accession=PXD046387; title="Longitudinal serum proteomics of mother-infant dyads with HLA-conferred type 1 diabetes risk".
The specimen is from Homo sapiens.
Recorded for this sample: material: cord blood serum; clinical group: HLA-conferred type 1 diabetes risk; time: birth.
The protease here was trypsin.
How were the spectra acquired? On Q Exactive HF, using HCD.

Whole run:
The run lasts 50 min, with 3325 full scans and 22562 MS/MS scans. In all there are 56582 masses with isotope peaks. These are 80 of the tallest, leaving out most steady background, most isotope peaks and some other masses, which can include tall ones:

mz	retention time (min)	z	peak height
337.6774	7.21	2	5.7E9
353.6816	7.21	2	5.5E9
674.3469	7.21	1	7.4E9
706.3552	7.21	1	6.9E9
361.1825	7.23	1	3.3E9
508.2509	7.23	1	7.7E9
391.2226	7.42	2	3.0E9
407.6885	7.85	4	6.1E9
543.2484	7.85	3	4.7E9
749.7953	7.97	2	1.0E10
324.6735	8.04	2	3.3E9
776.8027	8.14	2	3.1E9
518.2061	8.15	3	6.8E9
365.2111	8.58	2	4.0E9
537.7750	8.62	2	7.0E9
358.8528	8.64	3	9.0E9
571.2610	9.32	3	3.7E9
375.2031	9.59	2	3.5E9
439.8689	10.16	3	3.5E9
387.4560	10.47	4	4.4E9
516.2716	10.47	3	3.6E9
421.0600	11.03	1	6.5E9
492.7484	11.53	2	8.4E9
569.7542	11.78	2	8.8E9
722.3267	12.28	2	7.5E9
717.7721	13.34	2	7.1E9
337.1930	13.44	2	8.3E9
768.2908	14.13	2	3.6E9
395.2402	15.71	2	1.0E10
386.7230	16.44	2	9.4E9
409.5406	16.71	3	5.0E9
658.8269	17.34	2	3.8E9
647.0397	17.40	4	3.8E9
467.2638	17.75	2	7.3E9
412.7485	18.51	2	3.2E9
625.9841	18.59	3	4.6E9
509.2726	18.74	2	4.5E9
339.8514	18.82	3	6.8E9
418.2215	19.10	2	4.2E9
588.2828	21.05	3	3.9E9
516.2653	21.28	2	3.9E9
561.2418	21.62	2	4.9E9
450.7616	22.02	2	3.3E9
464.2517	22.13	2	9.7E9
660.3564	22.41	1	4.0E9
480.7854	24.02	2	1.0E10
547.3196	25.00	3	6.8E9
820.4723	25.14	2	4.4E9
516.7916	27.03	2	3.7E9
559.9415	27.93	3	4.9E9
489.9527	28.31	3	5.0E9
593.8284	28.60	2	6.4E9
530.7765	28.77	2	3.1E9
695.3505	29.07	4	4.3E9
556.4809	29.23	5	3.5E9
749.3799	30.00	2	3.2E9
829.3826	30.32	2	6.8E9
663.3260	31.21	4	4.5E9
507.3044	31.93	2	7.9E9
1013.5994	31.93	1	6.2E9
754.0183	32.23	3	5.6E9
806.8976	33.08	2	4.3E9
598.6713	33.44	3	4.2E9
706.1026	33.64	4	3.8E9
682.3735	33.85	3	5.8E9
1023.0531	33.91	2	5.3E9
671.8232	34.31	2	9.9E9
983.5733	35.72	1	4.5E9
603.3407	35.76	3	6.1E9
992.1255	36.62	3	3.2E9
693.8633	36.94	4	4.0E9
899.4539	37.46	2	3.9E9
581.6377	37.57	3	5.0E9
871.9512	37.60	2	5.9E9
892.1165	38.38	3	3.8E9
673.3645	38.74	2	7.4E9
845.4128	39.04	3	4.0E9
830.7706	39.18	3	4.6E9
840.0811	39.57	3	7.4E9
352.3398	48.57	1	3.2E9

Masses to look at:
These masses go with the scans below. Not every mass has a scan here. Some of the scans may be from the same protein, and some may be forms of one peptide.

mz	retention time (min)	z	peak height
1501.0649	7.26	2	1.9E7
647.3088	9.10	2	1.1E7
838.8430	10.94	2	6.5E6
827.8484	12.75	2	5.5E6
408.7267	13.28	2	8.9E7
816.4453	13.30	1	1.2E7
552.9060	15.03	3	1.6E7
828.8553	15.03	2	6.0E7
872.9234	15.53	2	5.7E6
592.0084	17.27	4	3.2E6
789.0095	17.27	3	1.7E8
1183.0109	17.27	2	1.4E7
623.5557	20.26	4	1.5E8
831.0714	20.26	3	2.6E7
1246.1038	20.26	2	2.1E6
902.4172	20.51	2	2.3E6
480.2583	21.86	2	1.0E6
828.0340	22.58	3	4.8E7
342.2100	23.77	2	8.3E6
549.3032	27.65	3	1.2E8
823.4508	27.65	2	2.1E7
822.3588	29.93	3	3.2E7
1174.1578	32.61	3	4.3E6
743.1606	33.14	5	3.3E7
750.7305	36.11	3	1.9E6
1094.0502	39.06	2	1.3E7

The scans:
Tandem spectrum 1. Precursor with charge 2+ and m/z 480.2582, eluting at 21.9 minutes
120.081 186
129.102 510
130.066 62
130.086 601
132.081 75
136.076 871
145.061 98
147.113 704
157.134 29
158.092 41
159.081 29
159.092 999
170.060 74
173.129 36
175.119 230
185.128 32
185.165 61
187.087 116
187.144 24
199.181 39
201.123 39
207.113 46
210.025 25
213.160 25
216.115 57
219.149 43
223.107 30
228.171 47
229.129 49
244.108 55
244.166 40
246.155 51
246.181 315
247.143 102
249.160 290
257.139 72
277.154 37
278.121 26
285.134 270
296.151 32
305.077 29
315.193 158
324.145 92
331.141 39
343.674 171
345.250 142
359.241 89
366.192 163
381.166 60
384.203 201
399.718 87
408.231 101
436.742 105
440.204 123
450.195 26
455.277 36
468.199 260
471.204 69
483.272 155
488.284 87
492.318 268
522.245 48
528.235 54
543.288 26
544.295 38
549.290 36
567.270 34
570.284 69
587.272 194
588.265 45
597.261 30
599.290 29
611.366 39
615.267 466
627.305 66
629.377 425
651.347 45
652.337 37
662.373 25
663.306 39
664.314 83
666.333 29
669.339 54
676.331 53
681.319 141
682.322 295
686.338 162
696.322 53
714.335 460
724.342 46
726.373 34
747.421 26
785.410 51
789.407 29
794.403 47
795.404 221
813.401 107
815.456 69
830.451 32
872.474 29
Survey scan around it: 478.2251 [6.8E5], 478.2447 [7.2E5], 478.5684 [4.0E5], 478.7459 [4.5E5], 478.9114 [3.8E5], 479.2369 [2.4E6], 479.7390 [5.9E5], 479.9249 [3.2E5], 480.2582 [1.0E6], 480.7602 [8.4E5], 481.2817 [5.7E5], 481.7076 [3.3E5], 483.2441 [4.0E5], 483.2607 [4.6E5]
Ions assigned: y1+ +K 147.11, y2+ +V 246.18, y3+ +V 345.25, y4+ +F 492.32, y5+ +H 629.38, y5++ 315.19, y6+ +W 815.46, y6++ 408.23, y7+ +G 872.47, y7++ 436.74, b2+ +SG 145.06, b3+ +W 331.14, b4+ +H 468.20, b5+ +F 615.27, b6+ +V 714.34, b7+ +V 813.40, y1-H2O+ 129.10, y1-NH3+ 130.09, y2-H2O+ 228.17, y6-NH3++ 399.72, b5-H2O+ 597.26, b6-H2O+ 696.32, a4+ 440.20, a5+ 587.27, a6+ 686.34, a7+ 785.41, int(GW-CO) 216.12, int(FV-CO) 219.15, int(GW) 244.11, int(FV) 247.14, int(HF-CO) 257.14, int(HF) 285.13, int(WH-CO) 296.15, int(WH) 324.15, int(GWH) 381.17, int(HFV) 384.20, int(HFVV) 483.27, int(GWHF) 528.24, int(WHFV) 570.28, immonium F 120.08, immonium W 159.09
Peptide call: SGWHFVVK [99%]

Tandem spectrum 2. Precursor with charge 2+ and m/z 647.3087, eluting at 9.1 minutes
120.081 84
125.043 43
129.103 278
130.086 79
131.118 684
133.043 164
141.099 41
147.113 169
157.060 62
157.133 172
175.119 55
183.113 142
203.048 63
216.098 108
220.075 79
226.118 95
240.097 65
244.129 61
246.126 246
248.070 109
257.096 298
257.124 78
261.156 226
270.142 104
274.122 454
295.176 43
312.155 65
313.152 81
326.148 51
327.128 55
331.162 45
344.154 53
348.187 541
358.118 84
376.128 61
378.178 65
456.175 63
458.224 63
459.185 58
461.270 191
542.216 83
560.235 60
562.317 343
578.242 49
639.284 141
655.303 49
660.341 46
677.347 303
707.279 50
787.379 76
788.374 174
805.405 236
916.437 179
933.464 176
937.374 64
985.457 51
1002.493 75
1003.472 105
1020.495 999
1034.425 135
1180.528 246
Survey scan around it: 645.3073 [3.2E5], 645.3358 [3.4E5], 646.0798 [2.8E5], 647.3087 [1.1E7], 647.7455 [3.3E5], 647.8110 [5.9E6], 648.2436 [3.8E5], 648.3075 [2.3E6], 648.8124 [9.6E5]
Ions assigned: y1+ +K 147.11, y2+ +N 261.16, y3+ +S 348.19, y4+ +L 461.27, y5+ +T 562.32, y6+ +D 677.35, y7+ +Q 805.41, y8+ +Q 933.46, y9+ +S 1020.50, y10+ +C(+57.02) 1180.53, b2+ +IC(+57.02) 274.12, y1-H2O+ 129.10, y1-NH3+ 130.09, y2-NH3+ 244.13, y3-NH3+ 331.16, y7-NH3+ 788.37, y8-NH3+ 916.44, y9-H2O+ 1002.49, y9-NH3+ 1003.47, a2+ 246.13, int(SQ) 216.10, int(C(+57.02)S-CO) 220.08, int(C(+57.02)S) 248.07, int(QQ) 257.12, int(SQQ-H2O) 326.15, int(SQQ) 344.15, int(C(+57.02)SQ-H2O) 358.12, int(C(+57.02)SQ) 376.13, int(QDTL) 458.22, int(SQQD) 459.19, immonium C(cam) 133.04
Peptide call: IC(+57.02)SQQDTLSNK [99%]

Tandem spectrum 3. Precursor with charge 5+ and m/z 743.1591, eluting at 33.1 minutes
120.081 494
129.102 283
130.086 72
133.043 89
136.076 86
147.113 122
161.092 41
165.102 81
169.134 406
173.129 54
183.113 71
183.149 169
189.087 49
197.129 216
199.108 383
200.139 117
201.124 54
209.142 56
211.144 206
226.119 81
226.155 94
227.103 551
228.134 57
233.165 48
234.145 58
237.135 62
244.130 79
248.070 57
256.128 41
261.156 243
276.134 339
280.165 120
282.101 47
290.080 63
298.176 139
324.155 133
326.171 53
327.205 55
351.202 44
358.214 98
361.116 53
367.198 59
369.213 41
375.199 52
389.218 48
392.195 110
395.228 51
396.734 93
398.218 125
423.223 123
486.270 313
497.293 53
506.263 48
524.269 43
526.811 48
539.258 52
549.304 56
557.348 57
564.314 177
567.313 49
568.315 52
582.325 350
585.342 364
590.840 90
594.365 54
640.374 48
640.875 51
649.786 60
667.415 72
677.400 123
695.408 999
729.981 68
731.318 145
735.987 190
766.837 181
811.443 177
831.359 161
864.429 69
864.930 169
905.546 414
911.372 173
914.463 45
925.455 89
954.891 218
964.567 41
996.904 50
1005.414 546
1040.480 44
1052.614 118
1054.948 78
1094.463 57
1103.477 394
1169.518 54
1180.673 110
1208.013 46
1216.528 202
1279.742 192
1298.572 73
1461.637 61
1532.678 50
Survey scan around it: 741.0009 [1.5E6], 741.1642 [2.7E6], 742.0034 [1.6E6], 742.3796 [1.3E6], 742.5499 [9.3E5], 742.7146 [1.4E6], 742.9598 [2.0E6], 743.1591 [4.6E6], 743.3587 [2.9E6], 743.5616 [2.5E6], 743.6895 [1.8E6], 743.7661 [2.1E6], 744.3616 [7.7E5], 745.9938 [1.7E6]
Ions assigned: y1+ +K 147.11, y2+ +N 261.16, y3+ +M 392.20, y7+ 925.46, y8+ +D 1040.48, y9+ +E 1169.52, y10+ +E 1298.57, y10++ 649.79, y11+ +Y 1461.64, y11++ 731.32, y12+ +A 1532.68, y12++ 766.84, y13++ +E 831.36, y14++ +C(+57.02) 911.37, y15++ +S 954.89, y16++ +T 1005.41, y17++ +V 1054.95, y18++ +P 1103.48, y18+++ 735.99, y20++ +PE 1216.53, b2+ +KP 226.16, b3+ +T 327.21, b6+ +PAS 582.33, b7+ +I 695.41, b8++ +P 396.73, b9+ +L 905.55, b10+ +F 1052.61, b10++ 526.81, b11+ +Q 1180.67, b11++ 590.84, b12+ +V 1279.74, b12++ 640.37, y1-H2O+ 129.10, y1-NH3+ 130.09, y2-NH3+ 244.13, y16-NH3++ 996.90, y18-H2O++ 1094.46, y20-NH3++ 1208.01, b6-H2O+ 564.31, b7-H2O+ 677.40, a7+ 667.42, int(TS-CO) 161.09, int(VP-CO) 169.13, int(SI-CO) 173.13, int(SI-H2O) 183.11, int(IP-CO) 183.15, int(TS) 189.09, int(VP) 197.13, int(PT) 199.11, int(QV-CO) 200.14, int(SI) 201.12, int(IP) 211.14, int(PE) 227.10, int(QV) 228.13, int(SC(+57.02)) 248.07, int(PAS) 256.13, int(FQ) 276.13, int(SIP-H2O) 280.17, int(C(+57.02)E) 290.08, int(SIP) 298.18, int(PEP) 324.16, int(VPE) 326.17, int(PLF) 358.21, int(C(+57.02)EA) 361.12, int(PTPA) 367.20, int(PASI) 369.21, int(LFQ) 389.22, int(VPEP) 423.22, int(PLFQ) 486.27, int(PEPVT) 524.27, int(PTPASI) 567.31, int(PLFQV) 585.34, immonium F 120.08, immonium C(cam) 133.04, immonium Y 136.08, int(PTPASI) 13C 568.32, b12++ 13C 640.88
Peptide call: KPTPASIPLFQVPEPVTSC(+57.02)EAYEEDRETFMNK picked at isotope +1 [99%]

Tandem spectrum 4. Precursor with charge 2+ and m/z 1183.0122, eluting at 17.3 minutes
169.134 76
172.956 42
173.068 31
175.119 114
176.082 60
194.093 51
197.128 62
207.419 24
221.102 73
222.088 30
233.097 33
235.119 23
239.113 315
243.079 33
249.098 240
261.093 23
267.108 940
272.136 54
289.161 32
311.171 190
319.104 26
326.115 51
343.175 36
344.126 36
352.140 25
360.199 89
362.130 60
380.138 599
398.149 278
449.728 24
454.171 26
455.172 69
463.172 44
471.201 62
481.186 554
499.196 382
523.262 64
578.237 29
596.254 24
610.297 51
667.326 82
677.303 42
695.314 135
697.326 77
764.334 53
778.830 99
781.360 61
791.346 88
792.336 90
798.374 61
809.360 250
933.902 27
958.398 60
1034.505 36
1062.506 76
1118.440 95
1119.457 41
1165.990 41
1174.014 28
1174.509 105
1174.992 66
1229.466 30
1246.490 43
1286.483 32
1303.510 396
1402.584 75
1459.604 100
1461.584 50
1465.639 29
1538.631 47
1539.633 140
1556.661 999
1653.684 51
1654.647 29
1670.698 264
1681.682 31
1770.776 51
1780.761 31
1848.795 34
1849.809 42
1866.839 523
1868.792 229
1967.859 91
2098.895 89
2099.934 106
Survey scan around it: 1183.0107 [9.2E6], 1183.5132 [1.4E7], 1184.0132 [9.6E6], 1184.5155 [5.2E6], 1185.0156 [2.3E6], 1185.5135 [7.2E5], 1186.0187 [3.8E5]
Ions assigned: y1+ +R 175.12, y2+ +N 289.16, y3+ +A 360.20, y4+ +Y 523.26, y5+ +S 610.30, y6+ +S 697.33, y7+ +T 798.37, y8+ +C(+57.02) 958.40, y9+ +C(+57.02) 1118.44, y10+ +Q 1246.49, y11+ +G 1303.51, y12+ +V 1402.58, y13+ +G 1459.60, y14+ +P 1556.66, y14++ 778.83, y15+ +N 1670.70, y17+ +PV 1866.84, y17++ 933.90, y18+ +T 1967.86, y19+ +M 2098.90, b2+ +HE 267.11, b3+ +M 398.15, b4+ +T 499.20, b5+ +P 596.25, b6+ +V 695.31, b7+ +N 809.36, b10+ +PGV 1062.51, y2-NH3+ 272.14, y3-NH3+ 343.18, y7-NH3+ 781.36, y10-NH3+ 1229.47, y11-NH3+ 1286.48, y14-H2O+ 1538.63, y14-NH3+ 1539.63, y15-NH3+ 1653.68, y17-H2O+ 1848.80, y17-NH3+ 1849.81, b2-H2O+ 249.10, b3-H2O+ 380.14, b4-H2O+ 481.19, b5-H2O+ 578.24, b6-H2O+ 677.30, b7-H2O+ 791.35, b7-NH3+ 792.34, a2+ 239.11, a4+ 471.20, a6+ 667.33, a10+ 1034.51, precursor-H2O++ 1174.01, precursor-NH3++ 1174.51, int(PV-CO) 169.13, int(PV) 197.13, int(MT) 233.10, int(PVN) 311.17
Peptide call: HEMTPVNPGVGQC(+57.02)C(+57.02)TSSYANR [99%]

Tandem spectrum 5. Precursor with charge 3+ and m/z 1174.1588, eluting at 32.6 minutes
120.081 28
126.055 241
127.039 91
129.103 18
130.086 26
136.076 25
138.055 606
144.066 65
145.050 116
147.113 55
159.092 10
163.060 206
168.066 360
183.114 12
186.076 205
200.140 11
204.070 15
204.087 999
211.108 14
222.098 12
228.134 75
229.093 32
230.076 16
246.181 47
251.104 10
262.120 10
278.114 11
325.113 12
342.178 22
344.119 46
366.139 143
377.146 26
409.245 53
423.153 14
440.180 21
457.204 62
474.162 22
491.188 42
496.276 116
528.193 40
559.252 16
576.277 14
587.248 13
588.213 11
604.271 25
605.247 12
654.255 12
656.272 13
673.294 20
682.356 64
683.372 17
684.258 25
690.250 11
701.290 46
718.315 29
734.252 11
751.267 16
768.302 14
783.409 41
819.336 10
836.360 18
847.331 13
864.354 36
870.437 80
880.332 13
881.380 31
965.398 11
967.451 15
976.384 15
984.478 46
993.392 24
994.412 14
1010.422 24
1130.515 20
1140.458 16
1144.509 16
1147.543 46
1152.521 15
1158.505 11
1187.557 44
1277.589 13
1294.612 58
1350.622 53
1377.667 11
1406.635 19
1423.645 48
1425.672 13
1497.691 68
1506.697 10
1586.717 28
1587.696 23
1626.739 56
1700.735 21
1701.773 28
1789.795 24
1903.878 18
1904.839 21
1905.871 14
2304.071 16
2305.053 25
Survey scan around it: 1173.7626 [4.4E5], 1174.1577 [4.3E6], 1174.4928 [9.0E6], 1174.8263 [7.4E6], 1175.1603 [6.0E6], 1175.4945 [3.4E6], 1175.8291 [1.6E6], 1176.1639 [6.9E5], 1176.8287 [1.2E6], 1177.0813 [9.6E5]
Ions assigned: -
Peptide call: no reliable match

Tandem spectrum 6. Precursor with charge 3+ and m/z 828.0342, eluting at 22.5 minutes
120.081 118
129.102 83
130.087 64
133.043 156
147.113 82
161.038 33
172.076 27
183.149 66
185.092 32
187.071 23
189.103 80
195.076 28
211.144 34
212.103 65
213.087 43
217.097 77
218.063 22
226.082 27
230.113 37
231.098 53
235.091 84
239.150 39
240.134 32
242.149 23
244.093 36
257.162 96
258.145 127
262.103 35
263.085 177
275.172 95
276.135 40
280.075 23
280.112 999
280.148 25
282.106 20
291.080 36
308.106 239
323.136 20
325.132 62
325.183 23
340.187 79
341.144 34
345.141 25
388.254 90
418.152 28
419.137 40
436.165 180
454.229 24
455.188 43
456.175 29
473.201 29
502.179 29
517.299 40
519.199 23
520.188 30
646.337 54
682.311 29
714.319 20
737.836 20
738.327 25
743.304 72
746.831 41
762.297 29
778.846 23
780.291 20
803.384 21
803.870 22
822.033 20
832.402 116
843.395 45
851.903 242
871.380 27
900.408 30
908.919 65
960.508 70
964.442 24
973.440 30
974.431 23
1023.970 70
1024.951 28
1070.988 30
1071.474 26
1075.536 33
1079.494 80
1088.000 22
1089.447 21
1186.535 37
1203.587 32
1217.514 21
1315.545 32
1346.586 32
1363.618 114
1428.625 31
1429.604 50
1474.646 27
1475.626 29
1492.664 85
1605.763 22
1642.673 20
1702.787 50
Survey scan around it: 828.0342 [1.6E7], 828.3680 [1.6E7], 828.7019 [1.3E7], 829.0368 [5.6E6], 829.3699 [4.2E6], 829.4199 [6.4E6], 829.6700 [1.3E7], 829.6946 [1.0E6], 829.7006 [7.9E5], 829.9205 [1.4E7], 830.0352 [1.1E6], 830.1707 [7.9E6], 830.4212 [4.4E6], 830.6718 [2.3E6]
Ions assigned: y1+ +K 147.11, y2+ +Q 275.17, y3+ +L 388.25, y4+ +E 517.30, y5+ +E 646.34, y7+ +GE 832.40, y8+ +K 960.51, y9+ +D 1075.54, y10+ +Q 1203.59, y11+ +C(+57.02) 1363.62, y11++ 682.31, y12+ +E 1492.66, y12++ 746.83, y13+ +L 1605.76, y13++ 803.38, y14+ +P 1702.79, y14++ 851.90, y15++ +N 908.92, y16++ +E 973.44, y17++ +T 1023.97, y18++ +Q 1088.00, b2+ +C(+57.02)F 308.11, b3+ +Q 436.17, b6+ +TEN 780.29, y1-H2O+ 129.10, y1-NH3+ 130.09, y2-H2O+ 257.16, y2-NH3+ 258.15, y11-NH3+ 1346.59, y12-H2O+ 1474.65, y12-NH3+ 1475.63, y12-H2O++ 737.84, y12-NH3++ 738.33, y14-NH3++ 843.40, y15-NH3++ 900.41, y16-H2O++ 964.44, y18-NH3++ 1079.49, b3-H2O+ 418.15, b3-NH3+ 419.14, b4-H2O+ 519.20, b4-NH3+ 520.19, b6-H2O+ 762.30, a1+ 133.04, a2+ 280.11, precursor-H2O+++ 822.03, int(PL-CO) 183.15, int(GE) 187.07, int(PL) 211.14, int(NP) 212.10, int(TE-H2O) 213.09, int(EN-H2O) 226.08, int(QT) 230.11, int(TE) 231.10, int(LQ) 242.15, int(EN) 244.09, int(FQ) 276.14, int(ENP-H2O) 323.14, int(PLE) 340.19, int(ENP) 341.14, int(TEN) 345.14, int(ENPL) 454.23, int(QTEN) 473.20, int(PLEC(+57.02)QD) 743.30, immonium F 120.08
Peptide call: C(+57.02)FQTENPLEC(+57.02)QDKGEEELQK [99%]

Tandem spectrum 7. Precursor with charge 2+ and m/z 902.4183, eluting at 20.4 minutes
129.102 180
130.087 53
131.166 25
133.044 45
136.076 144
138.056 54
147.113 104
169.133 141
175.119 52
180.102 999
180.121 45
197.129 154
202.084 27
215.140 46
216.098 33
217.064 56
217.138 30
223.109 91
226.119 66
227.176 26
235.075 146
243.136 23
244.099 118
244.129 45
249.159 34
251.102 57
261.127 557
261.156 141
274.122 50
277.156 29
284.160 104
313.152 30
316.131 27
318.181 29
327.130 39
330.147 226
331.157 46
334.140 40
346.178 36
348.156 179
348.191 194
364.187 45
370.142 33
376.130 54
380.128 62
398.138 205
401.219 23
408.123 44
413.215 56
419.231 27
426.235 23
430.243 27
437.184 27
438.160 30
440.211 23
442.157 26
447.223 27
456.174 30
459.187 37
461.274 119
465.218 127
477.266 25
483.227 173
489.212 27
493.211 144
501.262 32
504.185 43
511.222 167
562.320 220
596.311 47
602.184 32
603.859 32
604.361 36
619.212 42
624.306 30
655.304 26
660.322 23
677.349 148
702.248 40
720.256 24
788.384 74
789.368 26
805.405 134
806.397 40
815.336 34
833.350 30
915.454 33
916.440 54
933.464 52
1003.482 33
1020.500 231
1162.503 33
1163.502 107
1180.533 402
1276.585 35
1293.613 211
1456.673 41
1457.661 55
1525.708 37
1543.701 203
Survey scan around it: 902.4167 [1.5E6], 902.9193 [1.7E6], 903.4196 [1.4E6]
Compared with scan 2, this peptide measures about 510.22 Da heavier. Shared peaks include scan 2's y3+, y4+, y5+, y6+, y7+, y8+, y9+ and y10+.
Ions assigned: y1+ +K 147.11, y2+ +N 261.16, y3+ +S 348.19, y4+ +L 461.27, y5+ +T 562.32, y6+ +D 677.35, y7+ +Q 805.41, y8+ +Q 933.46, y9+ +S 1020.50, y10+ +C(+57.02) 1180.53, y11+ +I 1293.61, b2+ +IM(+15.99) 261.13, b3+ +S 348.16, b4+ +Y 511.22, b5+ +I 624.31, b13+ 1543.70, y1-H2O+ 129.10, y1-NH3+ 130.09, y2-NH3+ 244.13, y3-NH3+ 331.16, y6-NH3+ 660.32, y7-NH3+ 788.38, y8-H2O+ 915.45, y8-NH3+ 916.44, y9-NH3+ 1003.48, y10-H2O+ 1162.50, y10-NH3+ 1163.50, y11-NH3+ 1276.59, y13-H2O+ 1525.71, b2-CH4SO+ 197.13, b3-CH4SO+ 284.16, b3-H2O+ 330.15, b4-CH4SO+ 447.22, b4-H2O+ 493.21, a4+ 483.23, a5+ 596.31, int(SN) 202.08, int(TL) 215.14, int(SQ) 216.10, int(M(+15.99)S-H2O) 217.06, int(SY-CO) 223.11, int(M(+15.99)S) 235.08, int(YI-CO) 249.16, int(SY) 251.10, int(IC(+57.02)) 274.12, int(YI) 277.16, int(SYI-H2O) 346.18, int(SYI) 364.19, int(C(+57.02)SQ) 376.13, int(M(+15.99)SY-H2O) 380.13, int(M(+15.99)SY) 398.14, int(YIC(+57.02)) 437.18, int(SQQD) 459.19, int(IC(+57.02)SQ) 489.21, int(C(+57.02)SQQ) 504.19, immonium C(cam) 133.04, immonium Y 136.08
Peptide call: IM(+15.99)SYIC(+57.02)SQQDTLSNK [99%]

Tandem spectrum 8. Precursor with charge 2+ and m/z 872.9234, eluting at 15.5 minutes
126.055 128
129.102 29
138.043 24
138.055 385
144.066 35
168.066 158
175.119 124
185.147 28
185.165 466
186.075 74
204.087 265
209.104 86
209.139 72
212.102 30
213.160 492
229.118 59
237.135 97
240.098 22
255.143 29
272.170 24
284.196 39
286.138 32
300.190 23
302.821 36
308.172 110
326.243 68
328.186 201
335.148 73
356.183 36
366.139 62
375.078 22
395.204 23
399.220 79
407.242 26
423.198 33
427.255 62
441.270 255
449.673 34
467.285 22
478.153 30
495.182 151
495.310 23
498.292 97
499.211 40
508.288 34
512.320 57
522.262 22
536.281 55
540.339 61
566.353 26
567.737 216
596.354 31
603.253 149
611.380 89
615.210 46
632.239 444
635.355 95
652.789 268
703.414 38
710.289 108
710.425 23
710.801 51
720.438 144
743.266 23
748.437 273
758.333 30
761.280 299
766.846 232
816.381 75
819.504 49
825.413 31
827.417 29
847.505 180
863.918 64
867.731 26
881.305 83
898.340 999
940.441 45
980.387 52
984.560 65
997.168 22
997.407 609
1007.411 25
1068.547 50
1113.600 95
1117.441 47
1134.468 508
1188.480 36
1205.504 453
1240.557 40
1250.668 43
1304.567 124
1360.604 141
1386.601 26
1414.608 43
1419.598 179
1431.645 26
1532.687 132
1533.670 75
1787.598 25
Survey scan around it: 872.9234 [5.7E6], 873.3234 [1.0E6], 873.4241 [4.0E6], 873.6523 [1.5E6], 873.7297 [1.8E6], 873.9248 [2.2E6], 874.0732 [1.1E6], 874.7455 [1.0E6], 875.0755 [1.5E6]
Ions assigned: y1+ +R 175.12, y2+ +C(+57.02) 335.15, y3+ +C(+57.02) 495.18, y4+ +H 632.24, y5+ +E 761.28, y6+ +H 898.34, y7+ +V 997.41, y7++ 499.21, y8+ +H 1134.47, y8++ 567.74, y9+ +A 1205.50, y9++ 603.25, y10+ +V 1304.57, y10++ 652.79, y11+ +D 1419.60, y12+ +L 1532.69, y12++ 766.85, y13++ +V 816.38, b2+ +LV 213.16, b3+ +L 326.24, b4+ +D 441.27, b5+ +V 540.34, b6+ +A 611.38, b7+ +H 748.44, b8+ +V 847.51, b9+ +H 984.56, b10+ +E 1113.60, b11+ +H 1250.67, y3-NH3+ 478.15, y4-NH3+ 615.21, y5-H2O+ 743.27, y6-NH3+ 881.31, y7-NH3+ 980.39, y8-NH3+ 1117.44, y9-NH3+ 1188.48, y12-NH3++ 758.33, a2+ 185.17, a7+ 720.44, a8+ 819.50, precursor-H2O++ 863.92, int(AH) 209.10, int(HV-CO) 209.14, int(LD) 229.12, int(HV) 237.14, int(DVA) 286.14, int(VAH) 308.17, int(VLD) 328.19, int(VAHV) 407.24, int(DVAH) 423.20, int(VLDV) 427.26
Peptide call: LVLDVAHVHEHC(+57.02)C(+57.02)R [99%]

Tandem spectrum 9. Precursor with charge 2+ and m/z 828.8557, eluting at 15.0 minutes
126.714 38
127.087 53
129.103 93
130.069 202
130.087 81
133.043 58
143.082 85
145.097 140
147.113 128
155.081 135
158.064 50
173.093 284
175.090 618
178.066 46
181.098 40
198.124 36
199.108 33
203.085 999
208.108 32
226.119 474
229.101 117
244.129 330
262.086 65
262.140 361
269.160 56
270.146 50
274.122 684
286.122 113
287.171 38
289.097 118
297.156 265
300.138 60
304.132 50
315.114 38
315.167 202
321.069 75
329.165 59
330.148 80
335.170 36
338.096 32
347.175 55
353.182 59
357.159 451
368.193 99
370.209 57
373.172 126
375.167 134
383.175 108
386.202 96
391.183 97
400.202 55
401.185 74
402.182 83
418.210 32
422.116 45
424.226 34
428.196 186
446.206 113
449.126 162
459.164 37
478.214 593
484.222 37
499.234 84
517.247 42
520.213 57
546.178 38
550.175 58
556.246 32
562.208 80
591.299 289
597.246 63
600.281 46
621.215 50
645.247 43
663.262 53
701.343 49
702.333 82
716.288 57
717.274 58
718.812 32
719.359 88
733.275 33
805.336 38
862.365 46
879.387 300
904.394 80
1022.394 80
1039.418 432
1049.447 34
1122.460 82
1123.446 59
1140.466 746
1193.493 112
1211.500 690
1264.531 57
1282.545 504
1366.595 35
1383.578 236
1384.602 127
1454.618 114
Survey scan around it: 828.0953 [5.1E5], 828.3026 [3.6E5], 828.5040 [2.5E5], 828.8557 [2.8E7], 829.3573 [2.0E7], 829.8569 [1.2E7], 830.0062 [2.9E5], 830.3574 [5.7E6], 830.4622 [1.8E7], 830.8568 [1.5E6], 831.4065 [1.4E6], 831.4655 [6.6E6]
Ions assigned: y1+ +K 147.11, y2+ +D 262.14, y3+ +E 391.18, y4+ +S 478.21, y5+ +L 591.30, y6+ +Q 719.36, y7+ +C(+57.02) 879.39, y8+ +C(+57.02) 1039.42, y8++ 520.21, y9+ +T 1140.47, y10+ +A 1211.50, y11+ +A 1282.55, y12+ +T 1383.58, y13+ +A 1454.62, b2+ +MA 203.09, b3+ +A 274.12, b4+ +T 375.17, b5+ +A 446.21, b6+ +A 517.25, y1-H2O+ 129.10, y1-NH3+ 130.09, y2-H2O+ 244.13, y3-H2O+ 373.17, y6-H2O+ 701.34, y6-NH3+ 702.33, y7-NH3+ 862.37, y8-NH3+ 1022.39, y9-H2O+ 1122.46, y9-NH3+ 1123.45, y10-H2O+ 1193.49, y10-H2O++ 597.25, y11-H2O+ 1264.53, y13-H2O++ 718.81, b4-H2O+ 357.16, b5-H2O+ 428.20, b6-H2O+ 499.23, b7-H2O+ 600.28, a2+ 175.09, a4+ 347.18, a5+ 418.21, int(AA) 143.08, int(AT-CO) 145.10, int(AT-H2O) 155.08, int(AT) 173.09, int(TC(+57.02)) 262.09, int(C(+57.02)Q) 289.10, int(AATA) 315.17, int(C(+57.02)C(+57.02)) 321.07, int(C(+57.02)QL) 402.18, int(TC(+57.02)C(+57.02)) 422.12, int(C(+57.02)C(+57.02)Q) 449.13, int(TC(+57.02)C(+57.02)Q) 550.18, int(C(+57.02)C(+57.02)QL) 562.21, immonium C(cam) 133.04
Peptide call: MAATAATC(+57.02)C(+57.02)QLSEDK [99%]

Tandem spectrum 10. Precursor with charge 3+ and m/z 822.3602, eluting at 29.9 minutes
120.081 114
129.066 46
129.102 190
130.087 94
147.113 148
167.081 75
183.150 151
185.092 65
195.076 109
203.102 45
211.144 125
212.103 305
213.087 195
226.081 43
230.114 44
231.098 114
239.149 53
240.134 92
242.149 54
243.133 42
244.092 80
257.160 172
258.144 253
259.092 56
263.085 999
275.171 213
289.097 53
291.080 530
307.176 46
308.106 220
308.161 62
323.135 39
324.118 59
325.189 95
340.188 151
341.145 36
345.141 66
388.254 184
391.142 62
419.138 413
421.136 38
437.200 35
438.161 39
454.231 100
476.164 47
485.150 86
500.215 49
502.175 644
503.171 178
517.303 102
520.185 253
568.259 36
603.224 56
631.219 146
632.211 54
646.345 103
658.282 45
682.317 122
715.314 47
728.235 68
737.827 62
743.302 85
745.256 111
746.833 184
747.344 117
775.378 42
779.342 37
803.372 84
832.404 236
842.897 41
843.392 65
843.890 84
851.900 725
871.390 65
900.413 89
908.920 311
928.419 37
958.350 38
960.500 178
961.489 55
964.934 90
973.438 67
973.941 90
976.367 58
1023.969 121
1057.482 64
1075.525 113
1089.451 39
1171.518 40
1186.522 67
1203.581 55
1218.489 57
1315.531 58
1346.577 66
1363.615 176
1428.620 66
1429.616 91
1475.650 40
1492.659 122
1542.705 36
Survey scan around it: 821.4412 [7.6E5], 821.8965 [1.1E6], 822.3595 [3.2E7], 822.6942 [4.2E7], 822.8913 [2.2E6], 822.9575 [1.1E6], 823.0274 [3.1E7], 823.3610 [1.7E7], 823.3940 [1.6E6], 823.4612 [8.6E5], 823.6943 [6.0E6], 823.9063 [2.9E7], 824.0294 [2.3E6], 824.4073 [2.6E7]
Against scan 6, this peptide measures about 17.02 Da lighter. Shared peaks include scan 6's y11++, y12+, y12++, y13++, y14++, y15++, y16++ and y17++. Shifted by that mass: that scan's b2+ to 291.08, b3+ to 419.14.
Ions assigned: y1+ +K 147.11, y2+ +Q 275.17, y3+ +L 388.25, y4+ +E 517.30, y5+ +E 646.35, y6+ +E 775.38, y7+ +G 832.40, y8+ +K 960.50, y9+ +D 1075.53, y10+ +Q 1203.58, y11+ +C(+57.02) 1363.62, y11++ 682.32, y12+ +E 1492.66, y12++ 746.83, y13++ +L 803.37, y14++ +P 851.90, y15++ +N 908.92, y16++ +E 973.44, y17++ +T 1023.97, b2+ +C(+39.99)F 291.08, b3+ +Q 419.14, b4+ +T 520.19, y1-H2O+ 129.10, y1-NH3+ 130.09, y2-H2O+ 257.16, y2-NH3+ 258.14, y11-NH3+ 1346.58, y12-H2O++ 737.83, y14-H2O++ 842.90, y14-NH3++ 843.39, y15-NH3++ 900.41, y16-NH3++ 964.93, b4-H2O+ 502.18, b5-H2O+ 631.22, b6-H2O+ 745.26, a2+ 263.09, a3+ 391.14, int(PL-CO) 183.15, int(TE-CO) 203.10, int(PL) 211.14, int(NP) 212.10, int(TE-H2O) 213.09, int(EN-H2O) 226.08, int(QT) 230.11, int(TE) 231.10, int(LQ) 242.15, int(LE) 243.13, int(EN) 244.09, int(EE) 259.09, int(C(+57.02)Q) 289.10, int(ENP-H2O) 323.14, int(NPL) 325.19, int(PLE) 340.19, int(ENP) 341.15, int(TEN) 345.14, int(ENPL) 454.23, int(PLEC(+57.02)) 500.22, int(PLEC(+57.02)QD) 743.30, immonium F 120.08, y14-NH3++ 13C 843.89, y16++ 13C 973.94
Peptide call: C(+39.99)FQTENPLEC(+57.02)QDKGEEELQK [75%]

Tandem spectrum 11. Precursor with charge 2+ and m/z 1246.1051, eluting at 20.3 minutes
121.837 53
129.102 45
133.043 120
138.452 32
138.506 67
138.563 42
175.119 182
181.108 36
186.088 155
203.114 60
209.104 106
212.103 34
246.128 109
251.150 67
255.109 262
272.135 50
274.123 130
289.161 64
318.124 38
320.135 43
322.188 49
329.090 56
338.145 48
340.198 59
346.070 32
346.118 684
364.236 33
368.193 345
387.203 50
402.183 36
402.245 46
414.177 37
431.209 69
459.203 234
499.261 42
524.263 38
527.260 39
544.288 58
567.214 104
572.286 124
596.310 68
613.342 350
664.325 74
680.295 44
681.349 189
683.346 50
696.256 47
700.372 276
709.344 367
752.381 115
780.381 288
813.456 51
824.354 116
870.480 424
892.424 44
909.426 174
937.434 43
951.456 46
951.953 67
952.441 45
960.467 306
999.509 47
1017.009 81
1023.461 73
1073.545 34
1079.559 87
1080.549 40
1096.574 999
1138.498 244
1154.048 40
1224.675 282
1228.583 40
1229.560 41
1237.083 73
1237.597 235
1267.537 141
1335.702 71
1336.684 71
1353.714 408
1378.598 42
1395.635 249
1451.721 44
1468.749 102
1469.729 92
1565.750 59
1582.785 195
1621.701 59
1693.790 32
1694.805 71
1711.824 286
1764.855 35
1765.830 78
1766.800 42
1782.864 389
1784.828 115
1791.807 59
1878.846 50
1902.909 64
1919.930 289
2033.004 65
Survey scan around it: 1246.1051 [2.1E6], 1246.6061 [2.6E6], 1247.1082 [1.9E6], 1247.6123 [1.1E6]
Ions assigned: y1+ +R 175.12, y2+ +N 289.16, y3+ +L 402.25, y5+ +PN 613.34, y6+ +S 700.37, y7+ +L 813.46, y8+ +G 870.48, y9+ +E 999.51, y10+ +P 1096.57, y11+ +K 1224.68, y12+ +E 1353.71, y13+ +D 1468.75, y14+ +N 1582.79, y15+ +E 1711.82, y16+ +A 1782.86, y17+ +H 1919.93, y17++ 960.47, y18+ +I 2033.00, y18++ 1017.01, y19++ +I 1073.55, b2+ +GQ 186.09, b3+ +C(+57.02) 346.12, b4+ +I 459.20, b5+ +I 572.29, b6+ +H 709.34, b7+ +A 780.38, b8+ +E 909.43, b9+ +N 1023.46, b10+ +D 1138.50, b11+ +E 1267.54, b12+ +K 1395.64, b16+ 1791.81, b17+ +S 1878.85, y2-NH3+ 272.14, y4-NH3+ 499.26, y5-NH3+ 596.31, y6-NH3+ 683.35, y10-NH3+ 1079.56, y12-H2O+ 1335.70, y12-NH3+ 1336.68, y13-NH3+ 1451.72, y14-NH3+ 1565.75, y15-H2O+ 1693.79, y15-NH3+ 1694.81, y16-H2O+ 1764.86, y16-NH3+ 1765.83, y17-NH3+ 1902.91, y17-H2O++ 951.46, y17-NH3++ 951.95, b3-NH3+ 329.09, b12-NH3+ 1378.60, a3+ 318.12, a4+ 431.21, a5+ 544.29, a6+ 681.35, precursor-H2O++ 1237.08, precursor-NH3++ 1237.60, int(HA-CO) 181.11, int(HA) 209.10, int(PN) 212.10, int(C(+57.02)I-CO) 246.13, int(IH) 251.15, int(C(+57.02)I) 274.12, int(HAE-H2O) 320.14, int(IHA) 322.19, int(HAE) 338.15, int(IIH) 364.24, int(C(+57.02)II) 387.20, int(QC(+57.02)I) 402.18, int(C(+57.02)IIH) 524.26, immonium C(cam) 133.04
Peptide call: GQC(+57.02)IIHAENDEKPEGLSPNLNR [99%]

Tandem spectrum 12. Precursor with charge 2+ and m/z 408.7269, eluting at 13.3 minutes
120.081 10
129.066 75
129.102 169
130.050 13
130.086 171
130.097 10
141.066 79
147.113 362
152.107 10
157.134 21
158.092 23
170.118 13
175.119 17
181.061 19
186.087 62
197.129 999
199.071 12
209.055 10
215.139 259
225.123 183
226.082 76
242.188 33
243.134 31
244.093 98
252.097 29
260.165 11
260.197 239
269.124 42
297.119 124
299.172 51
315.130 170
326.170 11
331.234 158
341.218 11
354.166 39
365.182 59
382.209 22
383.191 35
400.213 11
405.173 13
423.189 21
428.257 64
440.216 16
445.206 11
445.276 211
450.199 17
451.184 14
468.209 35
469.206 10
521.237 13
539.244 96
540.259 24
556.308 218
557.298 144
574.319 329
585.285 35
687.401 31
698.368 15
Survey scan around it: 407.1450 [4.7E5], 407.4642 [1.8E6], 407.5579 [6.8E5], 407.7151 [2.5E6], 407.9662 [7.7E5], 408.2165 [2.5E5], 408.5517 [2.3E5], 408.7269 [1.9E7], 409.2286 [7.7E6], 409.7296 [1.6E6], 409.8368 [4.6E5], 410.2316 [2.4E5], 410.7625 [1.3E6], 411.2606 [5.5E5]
Ions assigned: y1+ +K 147.11, y2+ +L 260.20, y3+ +A 331.23, y4+ +N 445.28, y5+ +E 574.32, y6+ +L 687.40, b2+ +EL 243.13, y1-H2O+ 129.10, y1-NH3+ 130.09, y2-H2O+ 242.19, y5-H2O+ 556.31, y5-NH3+ 557.30, b2-H2O+ 225.12, b3-H2O+ 354.17, b4-H2O+ 468.21, b5-H2O+ 539.24, a2+ 215.14, precursor-NH3++ 400.21, int(NA-CO) 158.09, int(NA) 186.09, int(EN-H2O) 226.08, int(EN) 244.09, int(ENA-H2O) 297.12, int(NAL) 299.17, int(ENA) 315.13
Peptide call: ELENALK [99%]

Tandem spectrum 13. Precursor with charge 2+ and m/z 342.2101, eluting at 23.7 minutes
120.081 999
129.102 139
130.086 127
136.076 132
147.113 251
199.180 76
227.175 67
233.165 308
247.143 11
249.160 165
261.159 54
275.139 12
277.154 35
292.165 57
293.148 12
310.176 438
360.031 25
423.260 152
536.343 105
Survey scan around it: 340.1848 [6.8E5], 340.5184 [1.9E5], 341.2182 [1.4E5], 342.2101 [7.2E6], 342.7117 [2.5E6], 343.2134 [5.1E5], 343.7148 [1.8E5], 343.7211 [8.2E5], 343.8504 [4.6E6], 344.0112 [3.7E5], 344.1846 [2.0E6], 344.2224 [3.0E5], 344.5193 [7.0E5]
Ions assigned: -
Peptide call: no peptide assigned

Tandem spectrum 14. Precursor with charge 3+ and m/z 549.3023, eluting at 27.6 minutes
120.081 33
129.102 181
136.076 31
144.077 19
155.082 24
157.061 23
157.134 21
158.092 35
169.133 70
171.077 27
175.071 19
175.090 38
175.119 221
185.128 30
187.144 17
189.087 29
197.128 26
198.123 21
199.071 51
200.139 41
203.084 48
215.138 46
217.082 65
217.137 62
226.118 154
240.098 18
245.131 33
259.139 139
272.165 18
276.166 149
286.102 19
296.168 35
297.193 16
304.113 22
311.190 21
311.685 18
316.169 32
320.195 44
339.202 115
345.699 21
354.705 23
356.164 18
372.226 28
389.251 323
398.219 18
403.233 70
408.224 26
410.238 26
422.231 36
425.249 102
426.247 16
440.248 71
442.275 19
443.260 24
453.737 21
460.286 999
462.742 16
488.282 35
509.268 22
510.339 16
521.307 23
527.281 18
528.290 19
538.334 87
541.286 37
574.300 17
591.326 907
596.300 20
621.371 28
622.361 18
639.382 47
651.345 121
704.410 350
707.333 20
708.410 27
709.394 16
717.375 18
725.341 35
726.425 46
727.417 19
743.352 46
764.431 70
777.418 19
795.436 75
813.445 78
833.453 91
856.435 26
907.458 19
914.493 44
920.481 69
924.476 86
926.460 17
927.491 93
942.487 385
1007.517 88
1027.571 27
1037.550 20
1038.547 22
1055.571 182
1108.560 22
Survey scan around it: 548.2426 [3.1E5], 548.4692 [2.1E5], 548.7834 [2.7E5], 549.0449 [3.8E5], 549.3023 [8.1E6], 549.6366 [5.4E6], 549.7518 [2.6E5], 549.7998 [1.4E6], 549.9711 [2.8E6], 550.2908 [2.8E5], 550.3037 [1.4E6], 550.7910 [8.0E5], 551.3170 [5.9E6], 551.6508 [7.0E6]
Ions assigned: y1+ +R 175.12, y2+ +T 276.17, y3+ +I 389.25, y4+ +A 460.29, y5+ +M 591.33, y5++ 296.17, y6+ +L 704.41, y7+ +E 833.45, y8+ +S 920.48, y9+ +S 1007.52, y10+ +T 1108.56, b2+ +KA 200.14, b3+ +P 297.19, b4+ +Q 425.25, b5+ +L 538.33, b6+ +T 639.38, b6++ 320.20, b8+ +SS 813.45, b9+ +E 942.49, b10+ +L 1055.57, b10++ 528.29, y1-NH3+ 158.09, y2-NH3+ 259.14, y3-NH3+ 372.23, y4-H2O+ 442.28, y4-NH3+ 443.26, y5-NH3+ 574.30, b4-NH3+ 408.22, b5-NH3+ 521.31, b6-H2O+ 621.37, b6-H2O++ 311.19, b7-H2O++ 354.71, b8-H2O+ 795.44, b8-H2O++ 398.22, b9-H2O+ 924.48, b9-H2O++ 462.74, b10-NH3+ 1038.55, a5+ 510.34, a9+ 914.49, a10+ 1027.57, int(SS-H2O) 157.06, int(AI-CO) 157.13, int(TS-H2O) 171.08, int(SS) 175.07, int(MA-CO) 175.09, int(AI) 185.13, int(LT-CO) 187.14, int(TS) 189.09, int(LT-H2O) 197.13, int(PQ-CO) 198.12, int(SE-H2O) 199.07, int(MA) 203.08, int(LT) 215.14, int(SE) 217.08, int(LM-CO) 217.14, int(PQ) 226.12, int(LM) 245.13, int(SSE-H2O) 286.10, int(SSE) 304.11, int(LMA) 316.17, int(PQL) 339.20, int(APQL) 410.24, int(PQLT) 440.25, int(PQLTS) 527.28
Peptide call: KAPQLTSSELMAITR [99%]

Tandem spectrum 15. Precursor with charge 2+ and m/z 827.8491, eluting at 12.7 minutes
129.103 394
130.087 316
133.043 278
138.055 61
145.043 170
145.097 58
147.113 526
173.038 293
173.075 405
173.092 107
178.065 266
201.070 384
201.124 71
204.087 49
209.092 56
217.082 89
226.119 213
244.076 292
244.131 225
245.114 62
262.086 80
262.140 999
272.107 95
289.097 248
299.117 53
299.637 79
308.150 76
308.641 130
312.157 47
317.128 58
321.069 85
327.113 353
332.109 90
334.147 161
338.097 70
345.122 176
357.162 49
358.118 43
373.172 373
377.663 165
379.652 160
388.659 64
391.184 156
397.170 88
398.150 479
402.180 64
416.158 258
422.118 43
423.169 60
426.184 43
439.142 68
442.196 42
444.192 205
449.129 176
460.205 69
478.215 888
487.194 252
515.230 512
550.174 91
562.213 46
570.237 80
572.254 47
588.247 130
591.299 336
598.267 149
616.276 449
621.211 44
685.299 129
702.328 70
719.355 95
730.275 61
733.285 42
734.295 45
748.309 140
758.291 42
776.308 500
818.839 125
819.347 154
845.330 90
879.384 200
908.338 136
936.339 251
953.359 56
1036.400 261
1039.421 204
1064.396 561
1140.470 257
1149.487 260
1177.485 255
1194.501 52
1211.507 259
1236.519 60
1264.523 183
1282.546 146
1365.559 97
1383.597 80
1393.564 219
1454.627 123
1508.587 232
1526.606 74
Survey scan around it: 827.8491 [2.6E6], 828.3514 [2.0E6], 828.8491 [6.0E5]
Ions assigned: -
Peptide call: unknown

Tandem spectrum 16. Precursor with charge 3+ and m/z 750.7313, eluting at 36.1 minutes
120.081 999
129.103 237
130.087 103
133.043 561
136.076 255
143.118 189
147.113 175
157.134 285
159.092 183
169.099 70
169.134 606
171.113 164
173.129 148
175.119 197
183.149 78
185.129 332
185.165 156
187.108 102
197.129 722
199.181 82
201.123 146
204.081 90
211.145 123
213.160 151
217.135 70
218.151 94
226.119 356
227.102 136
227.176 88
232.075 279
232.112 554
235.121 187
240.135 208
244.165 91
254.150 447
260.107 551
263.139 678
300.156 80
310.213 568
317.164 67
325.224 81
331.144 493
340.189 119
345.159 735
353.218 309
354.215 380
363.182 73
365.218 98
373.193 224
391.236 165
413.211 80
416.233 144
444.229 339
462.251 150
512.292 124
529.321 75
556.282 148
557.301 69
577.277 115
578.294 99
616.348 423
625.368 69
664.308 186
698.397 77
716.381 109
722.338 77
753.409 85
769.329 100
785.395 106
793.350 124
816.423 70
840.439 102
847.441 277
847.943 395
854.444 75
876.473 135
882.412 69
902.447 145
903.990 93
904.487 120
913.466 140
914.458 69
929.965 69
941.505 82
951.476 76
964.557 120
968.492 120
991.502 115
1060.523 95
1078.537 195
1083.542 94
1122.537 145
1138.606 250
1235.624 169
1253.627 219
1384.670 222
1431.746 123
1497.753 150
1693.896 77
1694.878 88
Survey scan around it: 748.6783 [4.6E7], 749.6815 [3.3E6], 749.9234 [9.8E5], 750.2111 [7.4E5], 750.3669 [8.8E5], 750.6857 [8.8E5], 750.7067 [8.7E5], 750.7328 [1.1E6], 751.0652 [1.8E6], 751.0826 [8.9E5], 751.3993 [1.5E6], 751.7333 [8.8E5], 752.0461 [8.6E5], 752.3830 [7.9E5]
Ions assigned: y2+ +PF 263.14, y3+ +K 391.24, y5+ +PQ 616.35, y6+ +H 753.41, y7+ +S 840.44, y8+ +Q 968.49, y10+ +GI 1138.61, y11+ +D 1253.63, y12+ +M 1384.67, y15+ +PVL 1693.90, y15++ 847.44, y16++ +L 903.99, b2+ +IA 185.13, b3+ +C(+57.02) 345.16, b4+ +V 444.23, y8-NH3+ 951.48, y11-H2O+ 1235.62, y19-NH3++ 1060.52, a2+ 157.13, a3+ 317.16, a4+ 416.23, int(VLP) 310.21, int(AC(+57.02)V) 331.14, int(PQK) 354.22, int(C(+57.02)VL) 373.19, int(PVLMD) 556.28, immonium F 120.08, immonium C(cam) 133.04, y15++ 13C 847.94, y16++ 13C 904.49
Peptide call: IAC(+57.02)VLPVLMDGIQSHPQKPF [99%]

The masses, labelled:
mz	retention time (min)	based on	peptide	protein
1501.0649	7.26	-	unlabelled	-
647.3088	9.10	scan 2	IC(+57.02)SQQDTLSNK	AFP
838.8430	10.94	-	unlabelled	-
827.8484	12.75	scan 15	unlabelled	-
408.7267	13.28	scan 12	ELENALK	C7 (or a close relative)
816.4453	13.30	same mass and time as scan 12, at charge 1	ELENALK	C7 (or a close relative)
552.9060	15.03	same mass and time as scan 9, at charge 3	MAATAATC(+57.02)C(+57.02)QLSEDK	AFP
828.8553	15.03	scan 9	MAATAATC(+57.02)C(+57.02)QLSEDK	AFP
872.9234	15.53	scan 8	LVLDVAHVHEHC(+57.02)C(+57.02)R	AFP
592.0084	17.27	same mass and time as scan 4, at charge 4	HEMTPVNPGVGQC(+57.02)C(+57.02)TSSYANR	AFP
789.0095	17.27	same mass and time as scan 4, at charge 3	HEMTPVNPGVGQC(+57.02)C(+57.02)TSSYANR	AFP
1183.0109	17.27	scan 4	HEMTPVNPGVGQC(+57.02)C(+57.02)TSSYANR	AFP
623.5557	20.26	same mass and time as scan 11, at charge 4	GQC(+57.02)IIHAENDEKPEGLSPNLNR	AFP
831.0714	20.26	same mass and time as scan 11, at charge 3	GQC(+57.02)IIHAENDEKPEGLSPNLNR	AFP
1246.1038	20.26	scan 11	GQC(+57.02)IIHAENDEKPEGLSPNLNR	AFP
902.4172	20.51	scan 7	IM(+15.99)SYIC(+57.02)SQQDTLSNK	AFP
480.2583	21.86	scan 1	SGWHFVVK	C7
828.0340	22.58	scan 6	C(+57.02)FQTENPLEC(+57.02)QDKGEEELQK	AFP
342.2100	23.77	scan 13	unlabelled	-
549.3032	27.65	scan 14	KAPQLTSSELMAITR	AFP
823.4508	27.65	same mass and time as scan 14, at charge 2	KAPQLTSSELMAITR	AFP
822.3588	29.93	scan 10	C(+39.99)FQTENPLEC(+57.02)QDKGEEELQK (uncertain)	AFP, if the peptide is right
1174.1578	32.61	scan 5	unlabelled	-
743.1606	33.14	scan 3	KPTPASIPLFQVPEPVTSC(+57.02)EAYEEDRETFMNK picked at isotope +1	AFP
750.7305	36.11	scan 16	IAC(+57.02)VLPVLMDGIQSHPQKPF	C7
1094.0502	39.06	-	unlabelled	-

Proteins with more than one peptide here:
- Scans 1, 12 and 16: 3 peptides of Complement component C7 (C7, P10643). These scans cover residues 340-347, 355-361 and 629-648 of its 843 residues. 1 of the peptides could also come from a close relative.
- Scans 2, 3, 4, 6, 7, 8, 9, 11 and 14: 9 peptides of Alpha-fetoprotein (AFP, P02771). These scans cover residues 130-161, 258-271, 284-298, 311-332, 384-403, 438-452, 454-468 and 488-508 of its 609 residues. Scan 10 may belong here too.